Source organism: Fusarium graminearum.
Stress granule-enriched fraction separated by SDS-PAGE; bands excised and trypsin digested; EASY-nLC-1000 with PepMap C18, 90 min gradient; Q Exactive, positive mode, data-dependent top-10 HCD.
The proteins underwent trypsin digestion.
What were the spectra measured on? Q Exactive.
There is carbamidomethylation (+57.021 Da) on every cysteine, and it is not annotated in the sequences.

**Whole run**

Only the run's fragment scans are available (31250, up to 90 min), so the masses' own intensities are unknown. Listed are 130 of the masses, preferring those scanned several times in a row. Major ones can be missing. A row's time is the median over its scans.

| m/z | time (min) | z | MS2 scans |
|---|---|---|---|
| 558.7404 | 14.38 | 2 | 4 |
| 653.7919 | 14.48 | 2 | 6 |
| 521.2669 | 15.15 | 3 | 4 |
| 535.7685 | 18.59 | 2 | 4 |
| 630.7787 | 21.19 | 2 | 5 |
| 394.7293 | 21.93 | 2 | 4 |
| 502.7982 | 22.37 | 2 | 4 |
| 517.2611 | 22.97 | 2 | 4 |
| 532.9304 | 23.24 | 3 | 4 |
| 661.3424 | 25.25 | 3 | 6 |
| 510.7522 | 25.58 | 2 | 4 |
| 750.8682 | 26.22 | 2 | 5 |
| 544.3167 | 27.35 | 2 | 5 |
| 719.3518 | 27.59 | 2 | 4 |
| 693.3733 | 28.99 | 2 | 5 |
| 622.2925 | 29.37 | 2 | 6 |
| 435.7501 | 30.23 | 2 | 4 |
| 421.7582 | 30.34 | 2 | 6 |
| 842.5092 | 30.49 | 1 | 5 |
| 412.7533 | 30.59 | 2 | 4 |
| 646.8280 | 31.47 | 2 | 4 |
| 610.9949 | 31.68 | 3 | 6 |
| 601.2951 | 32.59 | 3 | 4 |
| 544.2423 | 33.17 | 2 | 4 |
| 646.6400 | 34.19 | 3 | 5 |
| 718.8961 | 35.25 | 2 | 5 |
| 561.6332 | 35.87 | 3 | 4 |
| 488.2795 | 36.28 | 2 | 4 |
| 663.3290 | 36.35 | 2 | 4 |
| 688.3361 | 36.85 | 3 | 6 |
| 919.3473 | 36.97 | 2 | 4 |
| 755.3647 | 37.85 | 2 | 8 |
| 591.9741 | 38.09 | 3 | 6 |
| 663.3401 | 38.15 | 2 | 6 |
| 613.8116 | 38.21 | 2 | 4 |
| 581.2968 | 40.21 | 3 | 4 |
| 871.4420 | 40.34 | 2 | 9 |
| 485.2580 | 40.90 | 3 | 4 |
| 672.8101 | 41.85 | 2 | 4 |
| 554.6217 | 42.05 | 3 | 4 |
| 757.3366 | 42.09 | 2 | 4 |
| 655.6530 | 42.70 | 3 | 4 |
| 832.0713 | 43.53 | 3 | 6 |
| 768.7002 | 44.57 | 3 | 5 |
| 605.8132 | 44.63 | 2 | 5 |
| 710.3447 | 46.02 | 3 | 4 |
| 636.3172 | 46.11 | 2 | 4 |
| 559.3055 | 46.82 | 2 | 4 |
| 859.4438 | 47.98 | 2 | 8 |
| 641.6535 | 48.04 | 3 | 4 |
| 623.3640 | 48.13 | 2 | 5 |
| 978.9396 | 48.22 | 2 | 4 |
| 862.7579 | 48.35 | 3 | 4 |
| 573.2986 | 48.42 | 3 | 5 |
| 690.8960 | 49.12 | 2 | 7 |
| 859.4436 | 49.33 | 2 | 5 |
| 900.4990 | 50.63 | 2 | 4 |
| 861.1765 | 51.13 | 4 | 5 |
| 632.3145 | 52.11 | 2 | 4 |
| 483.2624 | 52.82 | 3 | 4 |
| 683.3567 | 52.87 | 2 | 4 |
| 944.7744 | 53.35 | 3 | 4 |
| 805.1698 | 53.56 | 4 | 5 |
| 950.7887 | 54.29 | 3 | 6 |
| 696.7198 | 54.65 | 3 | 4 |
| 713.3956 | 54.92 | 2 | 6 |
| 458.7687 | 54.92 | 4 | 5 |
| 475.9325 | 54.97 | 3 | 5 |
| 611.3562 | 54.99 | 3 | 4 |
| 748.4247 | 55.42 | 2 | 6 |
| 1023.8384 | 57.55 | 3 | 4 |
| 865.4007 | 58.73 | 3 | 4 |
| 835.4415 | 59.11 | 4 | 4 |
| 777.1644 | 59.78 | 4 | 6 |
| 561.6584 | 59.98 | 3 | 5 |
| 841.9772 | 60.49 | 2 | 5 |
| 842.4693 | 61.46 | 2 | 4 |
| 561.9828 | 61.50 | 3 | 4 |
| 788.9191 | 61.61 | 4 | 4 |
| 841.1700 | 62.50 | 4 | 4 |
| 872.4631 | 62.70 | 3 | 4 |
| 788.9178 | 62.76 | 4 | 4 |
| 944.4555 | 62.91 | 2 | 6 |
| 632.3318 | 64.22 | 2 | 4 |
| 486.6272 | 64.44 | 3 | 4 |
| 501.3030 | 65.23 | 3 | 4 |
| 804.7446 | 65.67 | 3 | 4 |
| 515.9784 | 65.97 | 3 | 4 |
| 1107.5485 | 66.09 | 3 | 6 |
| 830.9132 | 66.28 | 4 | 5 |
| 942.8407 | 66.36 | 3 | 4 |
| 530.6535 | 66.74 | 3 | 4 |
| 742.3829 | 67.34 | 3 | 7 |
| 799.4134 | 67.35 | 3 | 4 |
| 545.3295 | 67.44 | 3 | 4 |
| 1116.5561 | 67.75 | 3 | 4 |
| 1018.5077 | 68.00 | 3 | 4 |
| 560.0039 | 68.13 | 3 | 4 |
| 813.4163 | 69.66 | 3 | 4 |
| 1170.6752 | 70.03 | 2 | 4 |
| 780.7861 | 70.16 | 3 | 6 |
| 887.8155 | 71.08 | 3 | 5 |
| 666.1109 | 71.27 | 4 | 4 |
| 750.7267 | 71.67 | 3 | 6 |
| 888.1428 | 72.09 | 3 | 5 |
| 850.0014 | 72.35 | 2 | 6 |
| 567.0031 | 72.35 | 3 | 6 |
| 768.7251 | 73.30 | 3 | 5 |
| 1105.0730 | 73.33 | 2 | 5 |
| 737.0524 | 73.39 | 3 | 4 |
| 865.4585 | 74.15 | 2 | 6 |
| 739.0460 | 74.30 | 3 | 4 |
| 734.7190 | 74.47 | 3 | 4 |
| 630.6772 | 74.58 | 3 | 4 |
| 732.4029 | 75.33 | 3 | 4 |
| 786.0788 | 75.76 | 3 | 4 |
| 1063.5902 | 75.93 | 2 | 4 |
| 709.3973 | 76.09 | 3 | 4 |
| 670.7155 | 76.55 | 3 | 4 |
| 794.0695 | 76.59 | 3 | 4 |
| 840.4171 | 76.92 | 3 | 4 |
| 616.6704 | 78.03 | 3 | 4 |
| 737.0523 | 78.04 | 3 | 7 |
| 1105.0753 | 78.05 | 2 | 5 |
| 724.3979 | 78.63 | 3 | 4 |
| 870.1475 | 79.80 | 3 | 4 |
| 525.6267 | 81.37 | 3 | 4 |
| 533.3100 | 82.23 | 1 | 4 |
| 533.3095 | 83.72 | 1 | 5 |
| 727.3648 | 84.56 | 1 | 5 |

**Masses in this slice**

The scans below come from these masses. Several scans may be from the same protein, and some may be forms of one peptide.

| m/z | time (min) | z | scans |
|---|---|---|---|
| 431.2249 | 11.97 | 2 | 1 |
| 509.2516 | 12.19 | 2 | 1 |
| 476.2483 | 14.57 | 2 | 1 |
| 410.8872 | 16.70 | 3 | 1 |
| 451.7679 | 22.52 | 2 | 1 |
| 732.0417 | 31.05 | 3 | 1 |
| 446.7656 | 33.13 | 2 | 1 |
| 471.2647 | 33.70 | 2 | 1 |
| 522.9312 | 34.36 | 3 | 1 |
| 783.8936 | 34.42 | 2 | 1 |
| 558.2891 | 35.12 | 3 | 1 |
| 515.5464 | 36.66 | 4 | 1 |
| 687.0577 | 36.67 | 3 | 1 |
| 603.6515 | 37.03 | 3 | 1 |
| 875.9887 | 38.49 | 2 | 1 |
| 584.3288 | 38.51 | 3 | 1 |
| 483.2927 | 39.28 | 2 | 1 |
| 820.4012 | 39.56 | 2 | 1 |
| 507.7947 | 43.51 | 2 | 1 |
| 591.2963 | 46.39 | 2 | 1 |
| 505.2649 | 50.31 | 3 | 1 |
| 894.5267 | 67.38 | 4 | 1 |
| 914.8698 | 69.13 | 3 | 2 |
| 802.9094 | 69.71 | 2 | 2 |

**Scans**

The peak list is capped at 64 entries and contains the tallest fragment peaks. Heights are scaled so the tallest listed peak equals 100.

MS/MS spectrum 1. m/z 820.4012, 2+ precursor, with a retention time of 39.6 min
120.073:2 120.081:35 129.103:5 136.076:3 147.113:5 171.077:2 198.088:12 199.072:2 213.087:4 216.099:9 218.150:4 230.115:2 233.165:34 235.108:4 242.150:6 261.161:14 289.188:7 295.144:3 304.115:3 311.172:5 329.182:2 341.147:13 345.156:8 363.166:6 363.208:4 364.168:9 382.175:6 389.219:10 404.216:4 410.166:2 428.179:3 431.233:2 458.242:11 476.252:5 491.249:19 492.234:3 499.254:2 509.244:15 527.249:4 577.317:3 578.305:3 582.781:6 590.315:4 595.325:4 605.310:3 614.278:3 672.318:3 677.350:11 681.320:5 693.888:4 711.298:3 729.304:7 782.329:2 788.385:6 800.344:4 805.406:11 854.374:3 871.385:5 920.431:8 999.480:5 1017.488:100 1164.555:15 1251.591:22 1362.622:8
Best match: FLQSFPDQSVSDAAK (0.99)
Source protein: BZIP domain-containing protein (FUG_LOCUS18572, A0A679PH60, Gibberella zeae)
Peaks accounted for:
mz,ion
147.113,y1
218.150,y2
289.188,y3
404.216,y4
491.249,y5
590.315,y6
677.350,y7
805.406,y8
920.431,y9
1017.488,y10
509.244,y10 2+
1164.555,y11
582.781,y11 2+
1251.591,y12
261.161,b2
389.219,b3
476.252,b4
129.103,y1-H2O
788.385,y8-NH3
999.480,y10-H2O
1362.622,y13-NH3
681.320,y13-H2O 2+
458.242,b4-H2O
605.310,b5-H2O
233.165,a2
198.088,internal-QS-H2O
213.087,internal-PD
216.099,internal-QS
235.108,internal-SF
242.150,internal-LQ
311.172,internal-LQS-H2O
329.182,internal-LQS
341.147,internal-PDQ
345.156,internal-QSF-H2O
363.166,internal-QSF
428.179,internal-PDQS
527.249,internal-PDQSV
614.278,internal-PDQSVS
120.081,immonium F

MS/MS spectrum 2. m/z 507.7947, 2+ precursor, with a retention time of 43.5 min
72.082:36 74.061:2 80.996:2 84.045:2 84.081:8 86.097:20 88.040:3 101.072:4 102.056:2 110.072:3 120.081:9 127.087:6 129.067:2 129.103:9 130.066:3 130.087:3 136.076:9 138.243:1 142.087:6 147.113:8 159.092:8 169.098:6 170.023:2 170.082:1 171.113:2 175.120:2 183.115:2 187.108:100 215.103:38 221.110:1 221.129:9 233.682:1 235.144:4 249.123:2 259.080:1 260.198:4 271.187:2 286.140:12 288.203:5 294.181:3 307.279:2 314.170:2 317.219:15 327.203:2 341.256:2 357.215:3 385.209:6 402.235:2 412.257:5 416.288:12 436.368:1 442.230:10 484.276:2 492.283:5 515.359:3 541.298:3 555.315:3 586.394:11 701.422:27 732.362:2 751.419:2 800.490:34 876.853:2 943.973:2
Best match: DVVDAVVGIK (0.99)
Source protein: BZIP domain-containing protein (FUG_LOCUS18572, A0A679PH60, Gibberella zeae)
Peaks accounted for:
mz,ion
147.113,y1
260.198,y2
317.219,y3
416.288,y4
515.359,y5
586.394,y6
701.422,y7
800.490,y8
215.103,b2
314.170,b3
129.103,y1-H2O
130.087,y1-NH3
88.040,a1
187.108,a2
171.113,internal-AV
286.140,internal-VDA
327.203,internal-AVVG
385.209,internal-VVDA
72.082,immonium V
84.081,immonium K-NH3
86.097,immonium L/I

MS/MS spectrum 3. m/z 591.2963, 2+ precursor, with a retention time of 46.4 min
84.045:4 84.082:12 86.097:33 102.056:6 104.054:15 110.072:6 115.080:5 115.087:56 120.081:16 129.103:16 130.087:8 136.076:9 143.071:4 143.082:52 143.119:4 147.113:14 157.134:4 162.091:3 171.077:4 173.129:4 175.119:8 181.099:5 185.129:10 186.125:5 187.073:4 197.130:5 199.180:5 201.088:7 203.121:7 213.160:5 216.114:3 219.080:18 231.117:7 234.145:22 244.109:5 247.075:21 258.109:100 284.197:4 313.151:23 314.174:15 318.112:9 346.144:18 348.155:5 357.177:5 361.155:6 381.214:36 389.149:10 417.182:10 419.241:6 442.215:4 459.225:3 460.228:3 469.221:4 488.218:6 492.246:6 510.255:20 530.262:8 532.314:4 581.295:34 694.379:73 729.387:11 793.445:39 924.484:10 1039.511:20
Best match: AADMVLAEFSK (0.99)
Source protein: C-22 sterol desaturase ERG5A (ERG5A, I1RE80, Gibberella zeae)
Peaks accounted for:
mz,ion
147.113,y1
234.145,y2
381.214,y3
510.255,y4
581.295,y5
694.379,y6
793.445,y7
924.484,y8
1039.511,y9
143.082,b2
258.109,b3
389.149,b4
488.218,b5
129.103,y1-H2O
130.087,y1-NH3
492.246,y4-H2O
115.087,a2
361.155,a4
157.134,internal-LA-CO
185.129,internal-LA
187.073,internal-AD
201.088,internal-AE
203.121,internal-MV-CO
213.160,internal-VL
219.080,internal-DM-CO
231.117,internal-MV
247.075,internal-DM
284.197,internal-VLA
314.174,internal-LAE
318.112,internal-ADM
346.144,internal-DMV
348.155,internal-AEF
417.182,internal-ADMV
459.225,internal-DMVL
84.045,immonium E-H2O
84.082,immonium K-NH3
86.097,immonium L/I
102.056,immonium E
104.054,immonium M
120.081,immonium F

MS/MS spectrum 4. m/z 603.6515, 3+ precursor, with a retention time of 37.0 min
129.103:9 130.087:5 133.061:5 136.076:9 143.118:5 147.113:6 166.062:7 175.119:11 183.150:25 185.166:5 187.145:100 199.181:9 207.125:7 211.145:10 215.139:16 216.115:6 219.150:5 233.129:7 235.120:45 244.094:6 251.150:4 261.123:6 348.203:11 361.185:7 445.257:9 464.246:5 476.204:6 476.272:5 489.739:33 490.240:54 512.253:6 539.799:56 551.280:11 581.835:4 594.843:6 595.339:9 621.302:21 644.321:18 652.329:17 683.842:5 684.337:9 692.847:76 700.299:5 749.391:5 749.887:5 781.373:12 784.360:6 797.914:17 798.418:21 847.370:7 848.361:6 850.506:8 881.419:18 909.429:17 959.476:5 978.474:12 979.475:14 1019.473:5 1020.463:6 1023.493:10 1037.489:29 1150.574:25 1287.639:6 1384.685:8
Best match: TLPLPHIQQETSTSTR (0.90)
Source protein: BZIP domain-containing protein (FUG_LOCUS18572, A0A679PH60, Gibberella zeae)
Peaks accounted for:
mz,ion
175.119,y1
464.246,y4
551.280,y5
652.329,y6
781.373,y7
909.429,y8
1037.489,y9
1150.574,y10
1287.639,y11
644.321,y11 2+
1384.685,y12
692.847,y12 2+
749.391,y13 2+
797.914,y14 2+
215.139,b2
1019.473,y9-H2O
1020.463,y9-NH3
683.842,y12-H2O 2+
684.337,y12-NH3 2+
187.145,a2
183.150,internal-LP-CO
207.125,internal-PH-CO
211.145,internal-LP
235.120,internal-PH
251.150,internal-HI
348.203,internal-LPH
445.257,internal-PLPH
749.887,y13 2+ isotope
798.418,y14 2+ isotope
Probable co-eluting peptide: IIPPYPYGER/2 at m/z 602.82, with y3 361.185, y5 621.302, y6 784.360, y7 881.419, y8 978.474

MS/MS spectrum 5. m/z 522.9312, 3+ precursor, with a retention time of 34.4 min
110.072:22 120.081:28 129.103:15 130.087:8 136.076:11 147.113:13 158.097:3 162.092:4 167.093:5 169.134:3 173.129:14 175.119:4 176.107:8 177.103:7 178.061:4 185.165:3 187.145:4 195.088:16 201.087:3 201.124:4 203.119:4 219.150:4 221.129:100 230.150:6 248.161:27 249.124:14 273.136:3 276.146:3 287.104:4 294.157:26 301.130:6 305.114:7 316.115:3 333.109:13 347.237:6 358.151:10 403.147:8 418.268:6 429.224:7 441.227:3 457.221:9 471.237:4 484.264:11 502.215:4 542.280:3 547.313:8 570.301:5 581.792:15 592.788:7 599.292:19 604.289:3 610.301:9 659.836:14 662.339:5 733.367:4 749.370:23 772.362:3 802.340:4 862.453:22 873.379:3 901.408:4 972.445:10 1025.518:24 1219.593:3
Best match: TFVGHYISDEAVTK (0.99)
Source protein: C-22 sterol desaturase ERG5A (ERG5A, I1RE80, Gibberella zeae)
Peaks accounted for:
mz,ion
147.113,y1
248.161,y2
418.268,y4
547.313,y5
662.339,y6
749.370,y7
862.453,y8
1025.518,y9
581.792,y10 2+
1219.593,y11
610.301,y11 2+
659.836,y12 2+
733.367,y13 2+
249.124,b2
129.103,y1-H2O
130.087,y1-NH3
230.150,y2-H2O
201.124,y4-NH3 2+
221.129,a2
167.093,internal-GH-CO
195.088,internal-GH
201.087,internal-EA
273.136,internal-HY-CO
294.157,internal-VGH
301.130,internal-HY
316.115,internal-DEA
358.151,internal-GHY
403.147,internal-SDEA
441.227,internal-FVGH
457.221,internal-VGHY
471.237,internal-GHYI
110.072,immonium H
120.081,immonium F
136.076,immonium Y

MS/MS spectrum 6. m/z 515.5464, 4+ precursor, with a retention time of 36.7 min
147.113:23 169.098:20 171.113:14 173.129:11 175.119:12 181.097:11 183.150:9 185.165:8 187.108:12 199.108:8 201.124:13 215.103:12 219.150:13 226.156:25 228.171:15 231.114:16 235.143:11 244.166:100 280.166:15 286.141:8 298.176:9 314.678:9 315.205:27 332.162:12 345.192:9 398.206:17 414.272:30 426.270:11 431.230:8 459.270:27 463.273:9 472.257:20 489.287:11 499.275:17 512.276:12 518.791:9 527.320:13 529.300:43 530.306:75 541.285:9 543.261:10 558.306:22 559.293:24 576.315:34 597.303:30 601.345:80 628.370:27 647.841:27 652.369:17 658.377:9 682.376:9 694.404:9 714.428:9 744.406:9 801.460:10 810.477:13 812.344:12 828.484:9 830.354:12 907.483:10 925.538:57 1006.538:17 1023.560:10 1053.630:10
Best match: KVFNSPAYVKPTVVDVAPK (0.99)
Source protein: C-22 sterol desaturase ERG5A (ERG5A, I1RE80, Gibberella zeae)
Peaks accounted for:
mz,ion
147.113,y1
244.166,y2
315.205,y3
414.272,y4
529.300,y5
628.370,y6
828.484,y8
925.538,y9
463.273,y9 2+
1053.630,y10
527.320,y10 2+
228.171,b2
489.287,b4
576.315,b5
744.406,b7
1006.538,b9
226.156,y2-H2O
298.176,y3-NH3
512.276,y5-NH3
810.477,y8-H2O
472.257,b4-NH3
558.306,b5-H2O
559.293,b5-NH3
169.098,internal-PA
171.113,internal-VA
173.129,internal-TV-CO
181.097,internal-PT-H2O
187.108,internal-VD-CO
199.108,internal-PT
201.124,internal-TV
215.103,internal-VD
286.141,internal-DVA
332.162,internal-PAY
426.270,internal-VKPT
431.230,internal-PAYV

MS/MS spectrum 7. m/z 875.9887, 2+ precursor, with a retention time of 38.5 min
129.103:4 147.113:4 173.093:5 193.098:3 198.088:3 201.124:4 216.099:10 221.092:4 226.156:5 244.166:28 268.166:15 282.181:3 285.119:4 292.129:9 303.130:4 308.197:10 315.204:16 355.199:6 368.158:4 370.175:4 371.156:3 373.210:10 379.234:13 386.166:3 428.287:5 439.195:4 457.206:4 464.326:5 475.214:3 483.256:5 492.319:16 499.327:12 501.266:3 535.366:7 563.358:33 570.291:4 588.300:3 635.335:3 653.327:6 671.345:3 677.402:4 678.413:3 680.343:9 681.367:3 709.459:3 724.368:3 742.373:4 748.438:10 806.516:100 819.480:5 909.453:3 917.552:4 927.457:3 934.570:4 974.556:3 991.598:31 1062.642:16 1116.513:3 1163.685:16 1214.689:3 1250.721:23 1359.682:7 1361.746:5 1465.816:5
Best match: ATISQSTAGQPPIALAPK (0.99)
Source protein: BZIP domain-containing protein (FUG_LOCUS18572, A0A679PH60, Gibberella zeae)
Peaks accounted for:
mz,ion
147.113,y1
244.166,y2
315.204,y3
428.287,y4
499.327,y5
709.459,y7
806.516,y8
934.570,y9
991.598,y10
1062.642,y11
1163.685,y12
1250.721,y13
1465.816,y15
173.093,b2
373.210,b4
501.266,b5
588.300,b6
129.103,y1-H2O
226.156,y2-H2O
917.552,y9-NH3
974.556,y10-NH3
1361.746,y14-NH3
681.367,y14-NH3 2+
268.166,b3-H2O
355.199,b4-H2O
483.256,b5-H2O
570.291,b6-H2O
671.345,b7-H2O
742.373,b8-H2O
927.457,b10-H2O
198.088,internal-SQ-H2O
201.124,internal-IS
216.099,internal-SQ
282.181,internal-PIA
285.119,internal-SQS-H2O
303.130,internal-SQS
308.197,internal-PPI
379.234,internal-PPIA
492.319,internal-PPIAL
563.358,internal-PPIALA

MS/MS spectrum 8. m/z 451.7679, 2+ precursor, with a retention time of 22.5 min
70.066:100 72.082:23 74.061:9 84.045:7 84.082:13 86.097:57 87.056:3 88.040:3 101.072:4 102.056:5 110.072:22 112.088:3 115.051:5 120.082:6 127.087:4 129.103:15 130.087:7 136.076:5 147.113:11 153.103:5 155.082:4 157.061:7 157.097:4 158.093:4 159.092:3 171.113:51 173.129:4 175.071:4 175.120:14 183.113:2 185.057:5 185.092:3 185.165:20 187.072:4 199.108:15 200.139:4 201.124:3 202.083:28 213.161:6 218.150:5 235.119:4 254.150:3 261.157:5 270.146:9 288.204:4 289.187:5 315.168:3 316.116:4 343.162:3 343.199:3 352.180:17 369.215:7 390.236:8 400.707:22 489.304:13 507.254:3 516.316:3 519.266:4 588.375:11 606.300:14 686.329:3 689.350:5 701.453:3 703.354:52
Best match: SNIVVTAAK (0.99)
Source protein: Presequence protease, mitochondrial (MDCFG202_LOCUS31842, A0A9N8RA14, Gibberella zeae)
Peaks accounted for:
mz,ion
147.113,y1
218.150,y2
289.187,y3
390.236,y4
489.304,y5
588.375,y6
701.453,y7
202.083,b2
315.168,b3
129.103,y1-H2O
130.087,y1-NH3
200.139,y2-H2O
201.124,y2-NH3
185.057,b2-NH3
343.199,internal-VTAA
72.082,immonium V
74.061,immonium T
84.082,immonium K-NH3
86.097,immonium L/I
87.056,immonium N

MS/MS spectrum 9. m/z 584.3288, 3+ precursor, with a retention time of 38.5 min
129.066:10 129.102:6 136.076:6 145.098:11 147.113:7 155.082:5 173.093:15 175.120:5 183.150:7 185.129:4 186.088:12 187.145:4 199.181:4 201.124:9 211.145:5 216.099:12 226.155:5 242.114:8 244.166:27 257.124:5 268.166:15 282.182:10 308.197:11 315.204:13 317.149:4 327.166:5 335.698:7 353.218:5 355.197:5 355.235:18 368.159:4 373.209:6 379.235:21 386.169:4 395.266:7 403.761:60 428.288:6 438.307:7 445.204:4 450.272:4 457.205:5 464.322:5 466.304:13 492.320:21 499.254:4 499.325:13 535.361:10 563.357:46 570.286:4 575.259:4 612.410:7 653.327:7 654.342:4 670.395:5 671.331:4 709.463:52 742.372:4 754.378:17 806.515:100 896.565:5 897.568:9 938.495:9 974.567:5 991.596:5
The same neutral mass as scan 7, at another charge and at about the same time. Recurring here: scan 7's y1, y2, y3, y4, y5, y7, y8 and y10.
Best match: ATISQSTAGQPPIALAPK (0.99)
Source protein: BZIP domain-containing protein (FUG_LOCUS18572, A0A679PH60, Gibberella zeae)
Peaks accounted for:
mz,ion
147.113,y1
244.166,y2
315.204,y3
428.288,y4
499.325,y5
612.410,y6
709.463,y7
355.235,y7 2+
806.515,y8
403.761,y8 2+
991.596,y10
173.093,b2
373.209,b4
129.102,y1-H2O
226.155,y2-H2O
974.567,y10-NH3
155.082,b2-H2O
268.166,b3-H2O
355.197,b4-H2O
570.286,b6-H2O
671.331,b7-H2O
742.372,b8-H2O
145.098,a2
129.066,internal-AG
183.150,internal-PI-CO
185.129,internal-IA
186.088,internal-GQ
201.124,internal-IS
211.145,internal-PI
216.099,internal-SQ
257.124,internal-AGQ
282.182,internal-PIA
308.197,internal-PPI
317.149,internal-QST
353.218,internal-ALAP
379.235,internal-PPIA
395.266,internal-PIAL
466.304,internal-PIALA
492.320,internal-PPIAL
563.357,internal-PPIALA

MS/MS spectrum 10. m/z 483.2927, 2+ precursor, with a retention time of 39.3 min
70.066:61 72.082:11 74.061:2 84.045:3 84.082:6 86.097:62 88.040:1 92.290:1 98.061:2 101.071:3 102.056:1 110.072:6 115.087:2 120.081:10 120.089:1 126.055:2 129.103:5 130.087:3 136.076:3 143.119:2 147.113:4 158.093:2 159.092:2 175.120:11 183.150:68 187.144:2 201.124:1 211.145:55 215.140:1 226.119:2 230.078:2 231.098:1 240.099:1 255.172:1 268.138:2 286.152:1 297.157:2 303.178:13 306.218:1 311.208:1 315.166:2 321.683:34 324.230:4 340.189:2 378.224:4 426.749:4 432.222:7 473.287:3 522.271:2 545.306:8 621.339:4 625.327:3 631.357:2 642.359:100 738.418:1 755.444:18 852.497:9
Best match: LPLPIEQR (0.99)
Source protein: BZIP domain-containing protein (FUG_LOCUS18572, A0A679PH60, Gibberella zeae)
Peaks accounted for:
mz,ion
175.120,y1
303.178,y2
432.222,y3
545.306,y4
642.359,y5
321.683,y5 2+
755.444,y6
378.224,y6 2+
852.497,y7
426.749,y7 2+
211.145,b2
324.230,b3
158.093,y1-NH3
286.152,y2-NH3
625.327,y5-NH3
738.418,y6-NH3
306.218,b3-H2O
183.150,a2
340.189,internal-PIE
70.066,immonium P
84.045,immonium E-H2O
86.097,immonium L/I
101.071,immonium Q
102.056,immonium E

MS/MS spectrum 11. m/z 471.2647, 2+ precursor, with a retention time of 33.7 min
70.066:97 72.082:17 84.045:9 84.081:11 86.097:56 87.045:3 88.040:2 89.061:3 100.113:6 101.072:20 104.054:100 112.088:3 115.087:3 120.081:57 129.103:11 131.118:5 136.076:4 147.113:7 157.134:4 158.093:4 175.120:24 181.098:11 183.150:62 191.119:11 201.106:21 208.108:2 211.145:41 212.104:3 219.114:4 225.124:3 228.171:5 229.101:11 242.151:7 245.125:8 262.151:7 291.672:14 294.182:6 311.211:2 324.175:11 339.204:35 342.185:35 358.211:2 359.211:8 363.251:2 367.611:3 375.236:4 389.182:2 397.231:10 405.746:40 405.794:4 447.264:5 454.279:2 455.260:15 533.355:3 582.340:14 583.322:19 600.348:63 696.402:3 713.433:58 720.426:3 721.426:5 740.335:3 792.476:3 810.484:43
Best match: MPLQPLSR (0.99)
Source protein: BZIP domain-containing protein (FUG_LOCUS18572, A0A679PH60, Gibberella zeae)
Peaks accounted for:
mz,ion
175.120,y1
262.151,y2
375.236,y3
600.348,y5
713.433,y6
810.484,y7
405.746,y7 2+
229.101,b2
342.185,b3
158.093,y1-NH3
245.125,y2-NH3
358.211,y3-NH3
454.279,y4-H2O
455.260,y4-NH3
582.340,y5-H2O
583.322,y5-NH3
291.672,y5-H2O 2+
696.402,y6-NH3
792.476,y7-H2O
397.231,y7-NH3 2+
324.175,b3-H2O
201.106,a2
183.150,internal-PL-CO
211.145,internal-PL
242.151,internal-LQ
339.204,internal-PLQ
70.066,immonium P
84.045,immonium Q-NH3
86.097,immonium L/I
101.072,immonium Q
104.054,immonium M
112.088,immonium R-NH3

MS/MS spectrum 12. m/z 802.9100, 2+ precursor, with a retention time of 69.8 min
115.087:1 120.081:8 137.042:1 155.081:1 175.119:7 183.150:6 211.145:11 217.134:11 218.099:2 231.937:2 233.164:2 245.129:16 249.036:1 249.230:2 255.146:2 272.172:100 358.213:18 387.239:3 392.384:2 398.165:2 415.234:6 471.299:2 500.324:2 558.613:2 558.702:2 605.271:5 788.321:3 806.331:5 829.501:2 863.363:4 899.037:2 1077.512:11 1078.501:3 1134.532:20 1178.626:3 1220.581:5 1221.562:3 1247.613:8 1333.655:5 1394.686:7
Best match: IPFIGPFLDSMDPR (0.99)
Source protein: C-22 sterol desaturase ERG5A (ERG5A, I1RE80, Gibberella zeae)
Peaks accounted for:
mz,ion
175.119,y1
272.172,y2
605.271,y5
1077.512,y9
1134.532,y10
1247.613,y11
1394.686,y12
211.145,b2
358.213,b3
471.299,b4
1333.655,b12
255.146,y2-NH3
183.150,a2
155.081,internal-GP
217.134,internal-PF-CO
245.129,internal-PF
415.234,internal-PFIG
120.081,immonium F

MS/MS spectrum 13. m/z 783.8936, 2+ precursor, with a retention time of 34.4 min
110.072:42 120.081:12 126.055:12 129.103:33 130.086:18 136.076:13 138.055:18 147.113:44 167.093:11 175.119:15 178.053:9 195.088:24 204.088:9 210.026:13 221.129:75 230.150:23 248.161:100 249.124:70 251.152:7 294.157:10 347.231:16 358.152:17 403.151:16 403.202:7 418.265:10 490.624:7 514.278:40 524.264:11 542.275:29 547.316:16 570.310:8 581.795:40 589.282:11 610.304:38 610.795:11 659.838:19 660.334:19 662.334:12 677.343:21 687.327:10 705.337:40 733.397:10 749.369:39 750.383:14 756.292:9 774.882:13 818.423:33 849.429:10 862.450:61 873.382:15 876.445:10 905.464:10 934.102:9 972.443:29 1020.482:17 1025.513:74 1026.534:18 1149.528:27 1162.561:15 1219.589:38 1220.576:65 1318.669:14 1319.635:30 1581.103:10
Same neutral mass as scan 5, in a different charge state and at about the same time. The peaks in common include scan 5's y6, y7, y8, y9, y10 2+, y11, y11 2+ and y12 2+.
Best match: TFVGHYISDEAVTK (0.99)
Source protein: C-22 sterol desaturase ERG5A (ERG5A, I1RE80, Gibberella zeae)
Peaks accounted for:
mz,ion
147.113,y1
248.161,y2
347.231,y3
418.265,y4
547.316,y5
662.334,y6
749.369,y7
862.450,y8
1025.513,y9
581.795,y10 2+
1219.589,y11
610.304,y11 2+
1318.669,y12
659.838,y12 2+
249.124,b2
542.275,b5
705.337,b6
818.423,b7
905.464,b8
1020.482,b9
1149.528,b10
1220.576,b11
1319.635,b12
129.103,y1-H2O
130.086,y1-NH3
230.150,y2-H2O
524.264,b5-H2O
687.327,b6-H2O
221.129,a2
514.278,a5
677.343,a6
774.882,precursor-H2O 2+
167.093,internal-GH-CO
195.088,internal-GH
294.157,internal-VGH
358.152,internal-GHY
110.072,immonium H
120.081,immonium F
136.076,immonium Y
660.334,y12 2+ isotope

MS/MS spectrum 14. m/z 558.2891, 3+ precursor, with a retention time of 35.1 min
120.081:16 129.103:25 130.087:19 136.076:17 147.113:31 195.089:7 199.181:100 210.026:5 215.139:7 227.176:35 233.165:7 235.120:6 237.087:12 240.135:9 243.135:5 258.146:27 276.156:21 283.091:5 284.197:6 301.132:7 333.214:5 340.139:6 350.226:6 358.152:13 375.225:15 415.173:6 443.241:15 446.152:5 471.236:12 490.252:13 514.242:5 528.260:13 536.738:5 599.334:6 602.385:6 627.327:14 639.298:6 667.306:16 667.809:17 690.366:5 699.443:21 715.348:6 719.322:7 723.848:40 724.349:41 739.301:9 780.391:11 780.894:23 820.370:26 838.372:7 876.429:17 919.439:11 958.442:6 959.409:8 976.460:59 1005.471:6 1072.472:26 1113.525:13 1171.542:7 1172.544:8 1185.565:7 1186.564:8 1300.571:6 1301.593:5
Best match: ILLGYHGVTNDDVEK (0.99)
Source protein: BZIP domain-containing protein (FUG_LOCUS18572, A0A679PH60, Gibberella zeae)
Peaks accounted for:
mz,ion
147.113,y1
276.156,y2
375.225,y3
490.252,y4
719.322,y6
820.370,y7
919.439,y8
976.460,y9
1113.525,y10
667.306,y12 2+
723.848,y13 2+
780.391,y14 2+
227.176,b2
129.103,y1-H2O
130.087,y1-NH3
258.146,y2-H2O
958.442,y9-H2O
199.181,a2
195.089,internal-HG
284.197,internal-LLG
301.132,internal-YH
358.152,internal-GYH
415.173,internal-GYHG
446.152,internal-TNDD
471.236,internal-LGYH
136.076,immonium Y
667.809,y12 2+ isotope
724.349,y13 2+ isotope

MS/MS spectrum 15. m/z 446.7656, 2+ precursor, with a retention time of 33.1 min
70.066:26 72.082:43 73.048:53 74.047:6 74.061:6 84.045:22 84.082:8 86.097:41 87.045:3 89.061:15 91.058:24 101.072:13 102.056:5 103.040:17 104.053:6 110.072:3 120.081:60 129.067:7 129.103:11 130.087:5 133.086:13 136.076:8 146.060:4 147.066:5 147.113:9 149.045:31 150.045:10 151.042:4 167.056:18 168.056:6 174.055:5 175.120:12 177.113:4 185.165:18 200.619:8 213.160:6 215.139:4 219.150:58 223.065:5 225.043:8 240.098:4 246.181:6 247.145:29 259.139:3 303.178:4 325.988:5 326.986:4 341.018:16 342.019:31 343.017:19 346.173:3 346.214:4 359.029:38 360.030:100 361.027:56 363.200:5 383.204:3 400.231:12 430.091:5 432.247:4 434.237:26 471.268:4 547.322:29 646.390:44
Best match: FVVIASTR (0.99)
Source protein: C-22 sterol desaturase ERG5A (ERG5A, I1RE80, Gibberella zeae)
Peaks accounted for:
mz,ion
175.120,y1
363.200,y3
434.237,y4
547.322,y5
646.390,y6
247.145,b2
346.214,b3
259.139,y2-NH3
346.173,y3-NH3
219.150,a2
72.082,immonium V
74.061,immonium T
86.097,immonium L/I
120.081,immonium F

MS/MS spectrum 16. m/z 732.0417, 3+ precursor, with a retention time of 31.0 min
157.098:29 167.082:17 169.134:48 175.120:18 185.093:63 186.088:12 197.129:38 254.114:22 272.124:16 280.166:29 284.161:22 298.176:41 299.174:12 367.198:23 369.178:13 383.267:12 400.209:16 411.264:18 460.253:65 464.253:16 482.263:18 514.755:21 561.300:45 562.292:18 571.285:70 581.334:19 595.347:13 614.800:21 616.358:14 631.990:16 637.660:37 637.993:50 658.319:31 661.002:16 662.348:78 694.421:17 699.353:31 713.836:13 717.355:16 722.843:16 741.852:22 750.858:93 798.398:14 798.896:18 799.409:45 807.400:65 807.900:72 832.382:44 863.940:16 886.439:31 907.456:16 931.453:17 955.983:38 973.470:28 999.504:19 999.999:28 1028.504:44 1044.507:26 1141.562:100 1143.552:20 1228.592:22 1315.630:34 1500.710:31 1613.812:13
Best match: VPSPSIIGQSSPASSHTTPTSR (0.99)
Source protein: BZIP domain-containing protein (FUG_LOCUS18572, A0A679PH60, Gibberella zeae)
Peaks accounted for:
mz,ion
175.120,y1
460.253,y4
561.300,y5
662.348,y6
799.409,y7
400.209,y7 2+
886.439,y8
973.470,y9
1044.507,y10
1141.562,y11
571.285,y11 2+
1228.592,y12
614.800,y12 2+
1315.630,y13
658.319,y13 2+
1500.710,y15
750.858,y15 2+
1613.812,y16
807.400,y16 2+
863.940,y17 2+
907.456,y18 2+
955.983,y19 2+
637.660,y19 3+
999.504,y20 2+
197.129,b2
284.161,b3
581.334,b6
694.421,b7
713.836,y14-NH3 2+
741.852,y15-H2O 2+
798.398,y16-H2O 2+
798.896,y16-NH3 2+
169.134,a2
157.098,internal-PS-CO
167.082,internal-PS-H2O
185.093,internal-PS
186.088,internal-GQ
254.114,internal-SPS-H2O
272.124,internal-SPS
280.166,internal-PSI-H2O
298.176,internal-PSI
299.174,internal-IGQ
369.178,internal-PSPS
411.264,internal-PSII
482.263,internal-PSPSI
595.347,internal-PSPSII
637.993,y19 3+ isotope
807.900,y16 2+ isotope
999.999,y20 2+ isotope

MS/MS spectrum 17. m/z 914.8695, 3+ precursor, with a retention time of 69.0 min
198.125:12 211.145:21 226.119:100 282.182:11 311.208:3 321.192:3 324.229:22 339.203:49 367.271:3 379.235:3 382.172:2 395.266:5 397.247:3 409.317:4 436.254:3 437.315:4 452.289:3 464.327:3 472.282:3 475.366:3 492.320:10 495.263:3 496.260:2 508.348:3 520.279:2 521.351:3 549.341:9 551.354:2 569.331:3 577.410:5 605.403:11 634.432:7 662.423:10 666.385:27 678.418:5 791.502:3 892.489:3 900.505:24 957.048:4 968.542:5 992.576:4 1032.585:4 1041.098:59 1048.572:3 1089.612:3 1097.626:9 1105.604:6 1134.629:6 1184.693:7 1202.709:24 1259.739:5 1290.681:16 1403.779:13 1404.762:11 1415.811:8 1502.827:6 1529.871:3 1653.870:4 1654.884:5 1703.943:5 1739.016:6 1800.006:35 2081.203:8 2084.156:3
Best match: PQLPILPALPSLVLGQGRPEPPPLDK (0.99)
Source protein: BZIP domain-containing protein (FUG_LOCUS18572, A0A679PH60, Gibberella zeae)
Peaks accounted for:
mz,ion
472.282,y4
569.331,y5
666.385,y6
892.489,y8
1048.572,y9
1105.604,y10
1290.681,y12
1403.779,y13
1502.827,y14
1800.006,y17
900.505,y17 2+
957.048,y18 2+
992.576,y19 2+
2081.203,y20
1041.098,y20 2+
1097.626,y21 2+
1202.709,y23 2+
226.119,b2
339.203,b3
436.254,b4
549.341,b5
662.423,b6
1184.693,b23 2+
1032.585,y20-NH3 2+
321.192,b3-H2O
198.125,a2
311.208,a3
634.432,a6
211.145,internal-LP
282.182,internal-LPA
324.229,internal-LPI
379.235,internal-PALP
395.266,internal-ILPA
397.247,internal-PSLV
437.315,internal-LPIL
452.289,internal-QLPI
492.320,internal-PILPA
520.279,internal-PPPLD
605.403,internal-PILPAL

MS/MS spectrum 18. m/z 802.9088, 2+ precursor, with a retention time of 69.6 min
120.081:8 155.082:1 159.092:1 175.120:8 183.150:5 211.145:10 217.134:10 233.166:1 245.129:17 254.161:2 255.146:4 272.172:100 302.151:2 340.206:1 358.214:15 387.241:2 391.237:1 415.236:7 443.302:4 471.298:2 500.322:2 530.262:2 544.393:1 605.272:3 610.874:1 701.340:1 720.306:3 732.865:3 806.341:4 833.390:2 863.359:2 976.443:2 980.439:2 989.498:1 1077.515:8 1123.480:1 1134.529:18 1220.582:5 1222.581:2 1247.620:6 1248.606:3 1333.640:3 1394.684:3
The same precursor as scan 12 and at about the same time. Recurring here: scan 12's b12, y1, y2, y5, y9, y10, y11 and y12.
Best match: IPFIGPFLDSMDPR (0.99)
Source protein: C-22 sterol desaturase ERG5A (ERG5A, I1RE80, Gibberella zeae)
Peaks accounted for:
mz,ion
175.120,y1
272.172,y2
605.272,y5
720.306,y6
833.390,y7
1077.515,y9
1134.529,y10
1247.620,y11
1394.684,y12
211.145,b2
358.214,b3
471.298,b4
1333.640,b12
254.161,y2-H2O
255.146,y2-NH3
340.206,b3-H2O
183.150,a2
443.302,a4
155.082,internal-GP
217.134,internal-PF-CO
245.129,internal-PF
302.151,internal-GPF
415.236,internal-PFIG
120.081,immonium F

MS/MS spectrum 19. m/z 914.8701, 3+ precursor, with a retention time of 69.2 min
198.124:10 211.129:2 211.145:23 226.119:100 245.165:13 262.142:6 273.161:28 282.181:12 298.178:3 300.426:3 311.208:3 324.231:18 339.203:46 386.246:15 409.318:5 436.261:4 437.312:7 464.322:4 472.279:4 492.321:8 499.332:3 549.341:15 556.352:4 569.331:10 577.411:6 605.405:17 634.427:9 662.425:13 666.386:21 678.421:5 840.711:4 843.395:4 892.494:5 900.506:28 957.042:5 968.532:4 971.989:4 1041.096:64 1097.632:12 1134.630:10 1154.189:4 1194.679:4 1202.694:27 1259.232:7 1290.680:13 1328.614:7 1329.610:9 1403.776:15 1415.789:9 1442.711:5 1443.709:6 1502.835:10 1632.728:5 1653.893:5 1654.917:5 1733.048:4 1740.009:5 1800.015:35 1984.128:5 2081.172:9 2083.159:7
Same precursor as scan 17 and at about the same time. Shared peaks include scan 17's y14, y17, y17 2+, y18 2+, y20, y20 2+, y21 2+ and y23 2+.
Best match: PQLPILPALPSLVLGQGRPEPPPLDK (0.99)
Source protein: BZIP domain-containing protein (FUG_LOCUS18572, A0A679PH60, Gibberella zeae)
Peaks accounted for:
mz,ion
262.142,y2
472.279,y4
569.331,y5
666.386,y6
892.494,y8
1290.680,y12
1403.776,y13
1502.835,y14
1800.015,y17
900.506,y17 2+
957.042,y18 2+
1984.128,y19
2081.172,y20
1041.096,y20 2+
1097.632,y21 2+
1154.189,y22 2+
1202.694,y23 2+
1259.232,y24 2+
226.119,b2
339.203,b3
436.261,b4
549.341,b5
662.425,b6
198.124,a2
311.208,a3
634.427,a6
211.145,internal-LP
282.181,internal-LPA
298.178,internal-LPS
324.231,internal-LPI
437.312,internal-LPIL
492.321,internal-PILPA
605.405,internal-PILPAL

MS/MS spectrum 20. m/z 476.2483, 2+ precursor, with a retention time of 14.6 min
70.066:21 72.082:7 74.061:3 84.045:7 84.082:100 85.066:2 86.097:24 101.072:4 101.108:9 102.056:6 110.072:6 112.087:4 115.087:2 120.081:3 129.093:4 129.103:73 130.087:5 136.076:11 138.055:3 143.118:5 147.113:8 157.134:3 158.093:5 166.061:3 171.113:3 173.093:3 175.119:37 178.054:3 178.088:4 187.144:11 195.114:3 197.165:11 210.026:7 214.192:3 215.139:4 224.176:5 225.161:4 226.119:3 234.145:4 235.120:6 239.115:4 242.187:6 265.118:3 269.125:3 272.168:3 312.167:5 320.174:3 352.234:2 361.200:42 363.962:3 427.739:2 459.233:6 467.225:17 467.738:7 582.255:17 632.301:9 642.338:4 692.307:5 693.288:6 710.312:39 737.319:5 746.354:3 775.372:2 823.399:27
Best match: KLQDYER (0.99)
Source protein: BZIP domain-containing protein (FUG_LOCUS18572, A0A679PH60, Gibberella zeae)
Peaks accounted for:
mz,ion
175.119,y1
467.225,y3
582.255,y4
710.312,y5
823.399,y6
242.187,b2
158.093,y1-NH3
692.307,y5-H2O
693.288,y5-NH3
224.176,b2-H2O
225.161,b2-NH3
352.234,b3-H2O
101.108,a1
214.192,a2
467.738,precursor-NH3 2+
84.045,immonium E-H2O
84.082,immonium K-NH3
86.097,immonium L/I
101.072,immonium Q
102.056,immonium E
112.087,immonium R-NH3
136.076,immonium Y

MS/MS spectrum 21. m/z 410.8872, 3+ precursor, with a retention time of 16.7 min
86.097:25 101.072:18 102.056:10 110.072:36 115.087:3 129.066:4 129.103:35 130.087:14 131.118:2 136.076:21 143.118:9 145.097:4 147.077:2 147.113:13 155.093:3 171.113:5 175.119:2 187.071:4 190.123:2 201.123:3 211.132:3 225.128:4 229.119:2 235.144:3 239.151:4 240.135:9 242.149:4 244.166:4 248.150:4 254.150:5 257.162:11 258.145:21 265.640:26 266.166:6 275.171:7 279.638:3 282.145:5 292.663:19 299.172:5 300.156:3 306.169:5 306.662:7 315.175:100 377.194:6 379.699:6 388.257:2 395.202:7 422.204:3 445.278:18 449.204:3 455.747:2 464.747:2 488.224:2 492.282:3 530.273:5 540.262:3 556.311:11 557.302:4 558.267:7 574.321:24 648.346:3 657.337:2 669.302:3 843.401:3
Best match: HKEYVEGLQK (0.99)
Source protein: BZIP domain-containing protein (FUG_LOCUS18572, A0A679PH60, Gibberella zeae)
Peaks accounted for:
mz,ion
147.113,y1
275.171,y2
388.257,y3
445.278,y4
574.321,y5
395.202,b3
558.267,b4
279.638,b4 2+
657.337,b5
843.401,b7
422.204,b7 2+
129.103,y1-H2O
130.087,y1-NH3
257.162,y2-H2O
258.145,y2-NH3
556.311,y5-H2O
248.150,b2-H2O
377.194,b3-H2O
540.262,b4-H2O
530.273,a4
143.118,internal-GL-CO
171.113,internal-GL
187.071,internal-EG
201.123,internal-VE-CO
229.119,internal-VE
242.149,internal-LQ
282.145,internal-EGL-H2O
299.172,internal-GLQ
300.156,internal-EGL
449.204,internal-YVEG
86.097,immonium L/I
101.072,immonium Q
102.056,immonium E
110.072,immonium H
136.076,immonium Y

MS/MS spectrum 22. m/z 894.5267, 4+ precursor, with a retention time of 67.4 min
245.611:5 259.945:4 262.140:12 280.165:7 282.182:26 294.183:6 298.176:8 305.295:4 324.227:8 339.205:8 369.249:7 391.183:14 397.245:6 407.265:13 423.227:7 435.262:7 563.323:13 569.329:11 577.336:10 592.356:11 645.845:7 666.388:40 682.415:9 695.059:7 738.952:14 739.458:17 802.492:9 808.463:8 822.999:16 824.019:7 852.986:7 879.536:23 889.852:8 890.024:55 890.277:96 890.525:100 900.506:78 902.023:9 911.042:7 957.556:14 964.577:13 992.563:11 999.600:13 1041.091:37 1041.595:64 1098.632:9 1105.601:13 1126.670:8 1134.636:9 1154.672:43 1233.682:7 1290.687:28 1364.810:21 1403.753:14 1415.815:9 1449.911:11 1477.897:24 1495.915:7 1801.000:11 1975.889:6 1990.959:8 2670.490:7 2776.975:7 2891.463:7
Relative to scan 19, this peptide measures about 832.49 Da heavier. The peaks in common include scan 19's y2, y5, y6, y12, y17 2+ and y20 2+.
Best match: QPLLQPRPQLPILPALPSLVLGQGRPEPPPLDK (0.90)
Source protein: BZIP domain-containing protein (FUG_LOCUS18572, A0A679PH60, Gibberella zeae)
Peaks accounted for:
mz,ion
262.140,y2
569.329,y5
666.388,y6
1105.601,y10
1290.687,y12
645.845,y12 2+
808.463,y15 2+
900.506,y17 2+
992.563,y19 2+
1041.091,y20 2+
339.205,b3
435.262,b4-NH3
563.323,b5-NH3
1041.595,b9-NH3
1154.672,b10-NH3
1364.810,b12-NH3
682.415,b12-H2O 2+
1477.897,b13-NH3
738.952,b13-H2O 2+
822.999,b15-H2O 2+
879.536,b16-H2O 2+
890.024,precursor-H2O 4+
890.277,precursor-NH3 4+
280.165,internal-LPS-H2O
282.182,internal-LPA
298.176,internal-LPS
324.227,internal-PLL
397.245,internal-PSLV
423.227,internal-PPLD
592.356,internal-PRPQL
739.458,b13-H2O 2+ isotope
890.525,precursor-NH3 4+ isotope

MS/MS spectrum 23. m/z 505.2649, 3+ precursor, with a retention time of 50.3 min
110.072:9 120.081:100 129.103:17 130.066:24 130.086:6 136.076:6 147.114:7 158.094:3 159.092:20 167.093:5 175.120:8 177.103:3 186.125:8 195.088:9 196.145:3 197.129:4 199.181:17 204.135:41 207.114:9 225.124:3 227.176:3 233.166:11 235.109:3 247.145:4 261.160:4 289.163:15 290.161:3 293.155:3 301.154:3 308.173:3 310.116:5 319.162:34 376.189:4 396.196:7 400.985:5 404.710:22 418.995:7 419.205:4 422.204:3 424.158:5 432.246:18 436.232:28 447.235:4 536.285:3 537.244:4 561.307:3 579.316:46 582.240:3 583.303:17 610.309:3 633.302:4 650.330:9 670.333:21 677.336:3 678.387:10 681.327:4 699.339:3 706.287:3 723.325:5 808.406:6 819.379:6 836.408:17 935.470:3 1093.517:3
Best match: LLGHDNWVFLDGK (0.99)
Source protein: C-22 sterol desaturase ERG5A (ERG5A, I1RE80, Gibberella zeae)
Peaks accounted for:
mz,ion
147.114,y1
204.135,y2
319.162,y3
432.246,y4
579.316,y5
290.161,y5 2+
678.387,y6
227.176,b2
536.285,b5
650.330,b6
836.408,b7
935.470,b8
129.103,y1-H2O
130.086,y1-NH3
186.125,y2-H2O
301.154,y3-H2O
561.307,y5-H2O
633.302,b6-NH3
819.379,b7-NH3
199.181,a2
167.093,internal-GH-CO
195.088,internal-GH
233.166,internal-FL-CO
247.145,internal-VF
261.160,internal-FL
308.173,internal-LGH
310.116,internal-GHD
376.189,internal-FLD
424.158,internal-GHDN
110.072,immonium H
120.081,immonium F
159.092,immonium W
Probable co-eluting peptide: QLQSAGGGFSFFGGR/3 at m/z 505.92, with y1 175.120, y3 289.163, y4 436.232, y5 583.303, y6 670.333

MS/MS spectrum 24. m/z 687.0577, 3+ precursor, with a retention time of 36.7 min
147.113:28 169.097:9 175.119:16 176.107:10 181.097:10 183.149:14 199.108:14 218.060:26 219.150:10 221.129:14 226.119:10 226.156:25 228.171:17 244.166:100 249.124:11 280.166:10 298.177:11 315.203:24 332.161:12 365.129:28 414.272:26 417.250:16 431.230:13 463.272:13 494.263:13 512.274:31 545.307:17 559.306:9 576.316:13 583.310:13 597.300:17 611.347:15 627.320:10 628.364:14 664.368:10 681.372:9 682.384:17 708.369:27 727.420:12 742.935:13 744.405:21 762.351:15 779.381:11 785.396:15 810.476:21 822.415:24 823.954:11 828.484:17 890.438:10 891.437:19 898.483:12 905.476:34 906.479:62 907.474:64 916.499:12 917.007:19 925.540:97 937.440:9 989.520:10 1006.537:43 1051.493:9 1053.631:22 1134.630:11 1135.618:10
The same neutral mass as scan 6, in a different charge state and at about the same time. Recurring here: that scan's y2, y3, y4, y6, y8, y9, y9 2+ and y10.
Best match: KVFNSPAYVKPTVVDVAPK (0.99)
Source protein: C-22 sterol desaturase ERG5A (ERG5A, I1RE80, Gibberella zeae)
Peaks accounted for:
mz,ion
147.113,y1
244.166,y2
315.203,y3
414.272,y4
628.364,y6
828.484,y8
925.540,y9
463.272,y9 2+
1053.631,y10
916.499,y17 2+
228.171,b2
576.316,b5
744.405,b7
907.474,b8
1006.537,b9
1134.630,b10
226.156,y2-H2O
298.177,y3-NH3
512.274,y5-NH3
611.347,y6-NH3
810.476,y8-H2O
890.438,b8-NH3
989.520,b9-NH3
559.306,b10-NH3 2+
169.097,internal-PA
181.097,internal-PT-H2O
199.108,internal-PT
332.161,internal-PAY
431.230,internal-PAYV
917.007,y17 2+ isotope

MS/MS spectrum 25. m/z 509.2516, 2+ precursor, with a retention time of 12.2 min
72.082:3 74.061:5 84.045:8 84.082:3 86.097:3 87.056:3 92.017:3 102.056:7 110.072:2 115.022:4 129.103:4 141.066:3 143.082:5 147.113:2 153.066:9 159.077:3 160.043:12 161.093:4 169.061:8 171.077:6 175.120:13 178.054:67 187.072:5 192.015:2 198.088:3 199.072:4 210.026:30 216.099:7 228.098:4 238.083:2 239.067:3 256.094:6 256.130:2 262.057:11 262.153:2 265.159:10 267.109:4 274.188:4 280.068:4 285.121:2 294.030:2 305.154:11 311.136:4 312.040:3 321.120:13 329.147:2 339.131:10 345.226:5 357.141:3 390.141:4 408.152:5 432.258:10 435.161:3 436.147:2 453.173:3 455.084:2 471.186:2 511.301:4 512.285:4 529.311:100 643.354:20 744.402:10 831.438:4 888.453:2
Best match: EGSTNPSAVR (0.99)
Source protein: BZIP domain-containing protein (FUG_LOCUS18572, A0A679PH60, Gibberella zeae)
Peaks accounted for:
mz,ion
175.120,y1
274.188,y2
345.226,y3
432.258,y4
529.311,y5
265.159,y5 2+
643.354,y6
744.402,y7
831.438,y8
888.453,y9
187.072,b2
511.301,y5-H2O
512.285,y5-NH3
169.061,b2-H2O
256.094,b3-H2O
357.141,b4-H2O
471.186,b5-H2O
102.056,a1
159.077,a2
198.088,internal-TN-H2O
216.099,internal-TN
256.130,internal-PSA
72.082,immonium V
74.061,immonium T
84.045,immonium E-H2O
87.056,immonium N

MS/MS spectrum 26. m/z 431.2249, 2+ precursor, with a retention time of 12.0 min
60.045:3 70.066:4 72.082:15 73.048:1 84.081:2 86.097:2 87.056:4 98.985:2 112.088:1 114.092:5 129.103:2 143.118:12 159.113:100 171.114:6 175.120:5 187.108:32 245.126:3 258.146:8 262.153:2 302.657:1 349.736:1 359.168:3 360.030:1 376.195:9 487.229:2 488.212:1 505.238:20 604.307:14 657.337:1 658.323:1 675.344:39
Best match: SVAVENSR (0.99)
Source protein: BZIP domain-containing protein (FUG_LOCUS18572, A0A679PH60, Gibberella zeae)
Peaks accounted for:
mz,ion
175.120,y1
262.153,y2
376.195,y3
505.238,y4
604.307,y5
302.657,y5 2+
675.344,y6
187.108,b2
258.146,b3
245.126,y2-NH3
359.168,y3-NH3
487.229,y4-H2O
488.212,y4-NH3
657.337,y6-H2O
658.323,y6-NH3
60.045,a1
159.113,a2
143.118,internal-VA-CO
171.114,internal-VA
72.082,immonium V
87.056,immonium N
112.088,immonium R-NH3

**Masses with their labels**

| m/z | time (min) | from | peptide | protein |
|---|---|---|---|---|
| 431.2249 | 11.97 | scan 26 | SVAVENSR | BZIP domain-containing protein (A0A679PH60) |
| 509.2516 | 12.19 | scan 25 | EGSTNPSAVR | BZIP domain-containing protein (A0A679PH60) |
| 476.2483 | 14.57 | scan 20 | KLQDYER | BZIP domain-containing protein (A0A679PH60) |
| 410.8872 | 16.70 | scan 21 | HKEYVEGLQK | BZIP domain-containing protein (A0A679PH60) |
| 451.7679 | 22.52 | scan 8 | SNIVVTAAK | Presequence protease, mitochondrial (A0A9N8RA14) |
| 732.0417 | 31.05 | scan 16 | VPSPSIIGQSSPASSHTTPTSR | BZIP domain-containing protein (A0A679PH60) |
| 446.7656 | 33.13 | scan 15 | FVVIASTR | ERG5A |
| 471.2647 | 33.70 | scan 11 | MPLQPLSR | BZIP domain-containing protein (A0A679PH60) |
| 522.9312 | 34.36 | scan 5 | TFVGHYISDEAVTK | ERG5A |
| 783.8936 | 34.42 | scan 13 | TFVGHYISDEAVTK | ERG5A |
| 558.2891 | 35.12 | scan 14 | ILLGYHGVTNDDVEK | BZIP domain-containing protein (A0A679PH60) |
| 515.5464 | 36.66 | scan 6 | KVFNSPAYVKPTVVDVAPK | ERG5A |
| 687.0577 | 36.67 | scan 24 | KVFNSPAYVKPTVVDVAPK | ERG5A |
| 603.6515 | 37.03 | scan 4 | TLPLPHIQQETSTSTR | BZIP domain-containing protein (A0A679PH60) |
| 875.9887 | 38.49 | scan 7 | ATISQSTAGQPPIALAPK | BZIP domain-containing protein (A0A679PH60) |
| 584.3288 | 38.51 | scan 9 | ATISQSTAGQPPIALAPK | BZIP domain-containing protein (A0A679PH60) |
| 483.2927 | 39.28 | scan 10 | LPLPIEQR | BZIP domain-containing protein (A0A679PH60) |
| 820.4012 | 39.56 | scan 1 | FLQSFPDQSVSDAAK | BZIP domain-containing protein (A0A679PH60) |
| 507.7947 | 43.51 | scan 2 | DVVDAVVGIK | BZIP domain-containing protein (A0A679PH60) |
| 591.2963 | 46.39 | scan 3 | AADMVLAEFSK | ERG5A |
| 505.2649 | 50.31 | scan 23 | LLGHDNWVFLDGK | ERG5A |
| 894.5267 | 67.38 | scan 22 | QPLLQPRPQLPILPALPSLVLGQGRPEPPPLDK | BZIP domain-containing protein (A0A679PH60) |
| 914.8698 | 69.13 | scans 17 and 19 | PQLPILPALPSLVLGQGRPEPPPLDK | BZIP domain-containing protein (A0A679PH60) |
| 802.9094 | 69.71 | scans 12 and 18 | IPFIGPFLDSMDPR | ERG5A |

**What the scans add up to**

- Scans 1, 2, 4, 7, 9, 10, 11, 14, 16, 17, 19, 20, 21, 22, 25 and 26: 14 peptides of BZIP domain-containing protein (FUG_LOCUS18572, A0A679PH60, Gibberella zeae). These scans cover residues 7-16, 28-44, 59-66, 69-124, 132-157, 171-211 and 241-262 of its 268 residues.
- Scans 3, 5, 6, 12, 13, 15, 18, 23 and 24: 6 peptides of C-22 sterol desaturase ERG5A (ERG5A, I1RE80, Gibberella zeae). These scans cover residues 74-87, 109-116, 121-152, 217-230 and 262-272 of its 536 residues.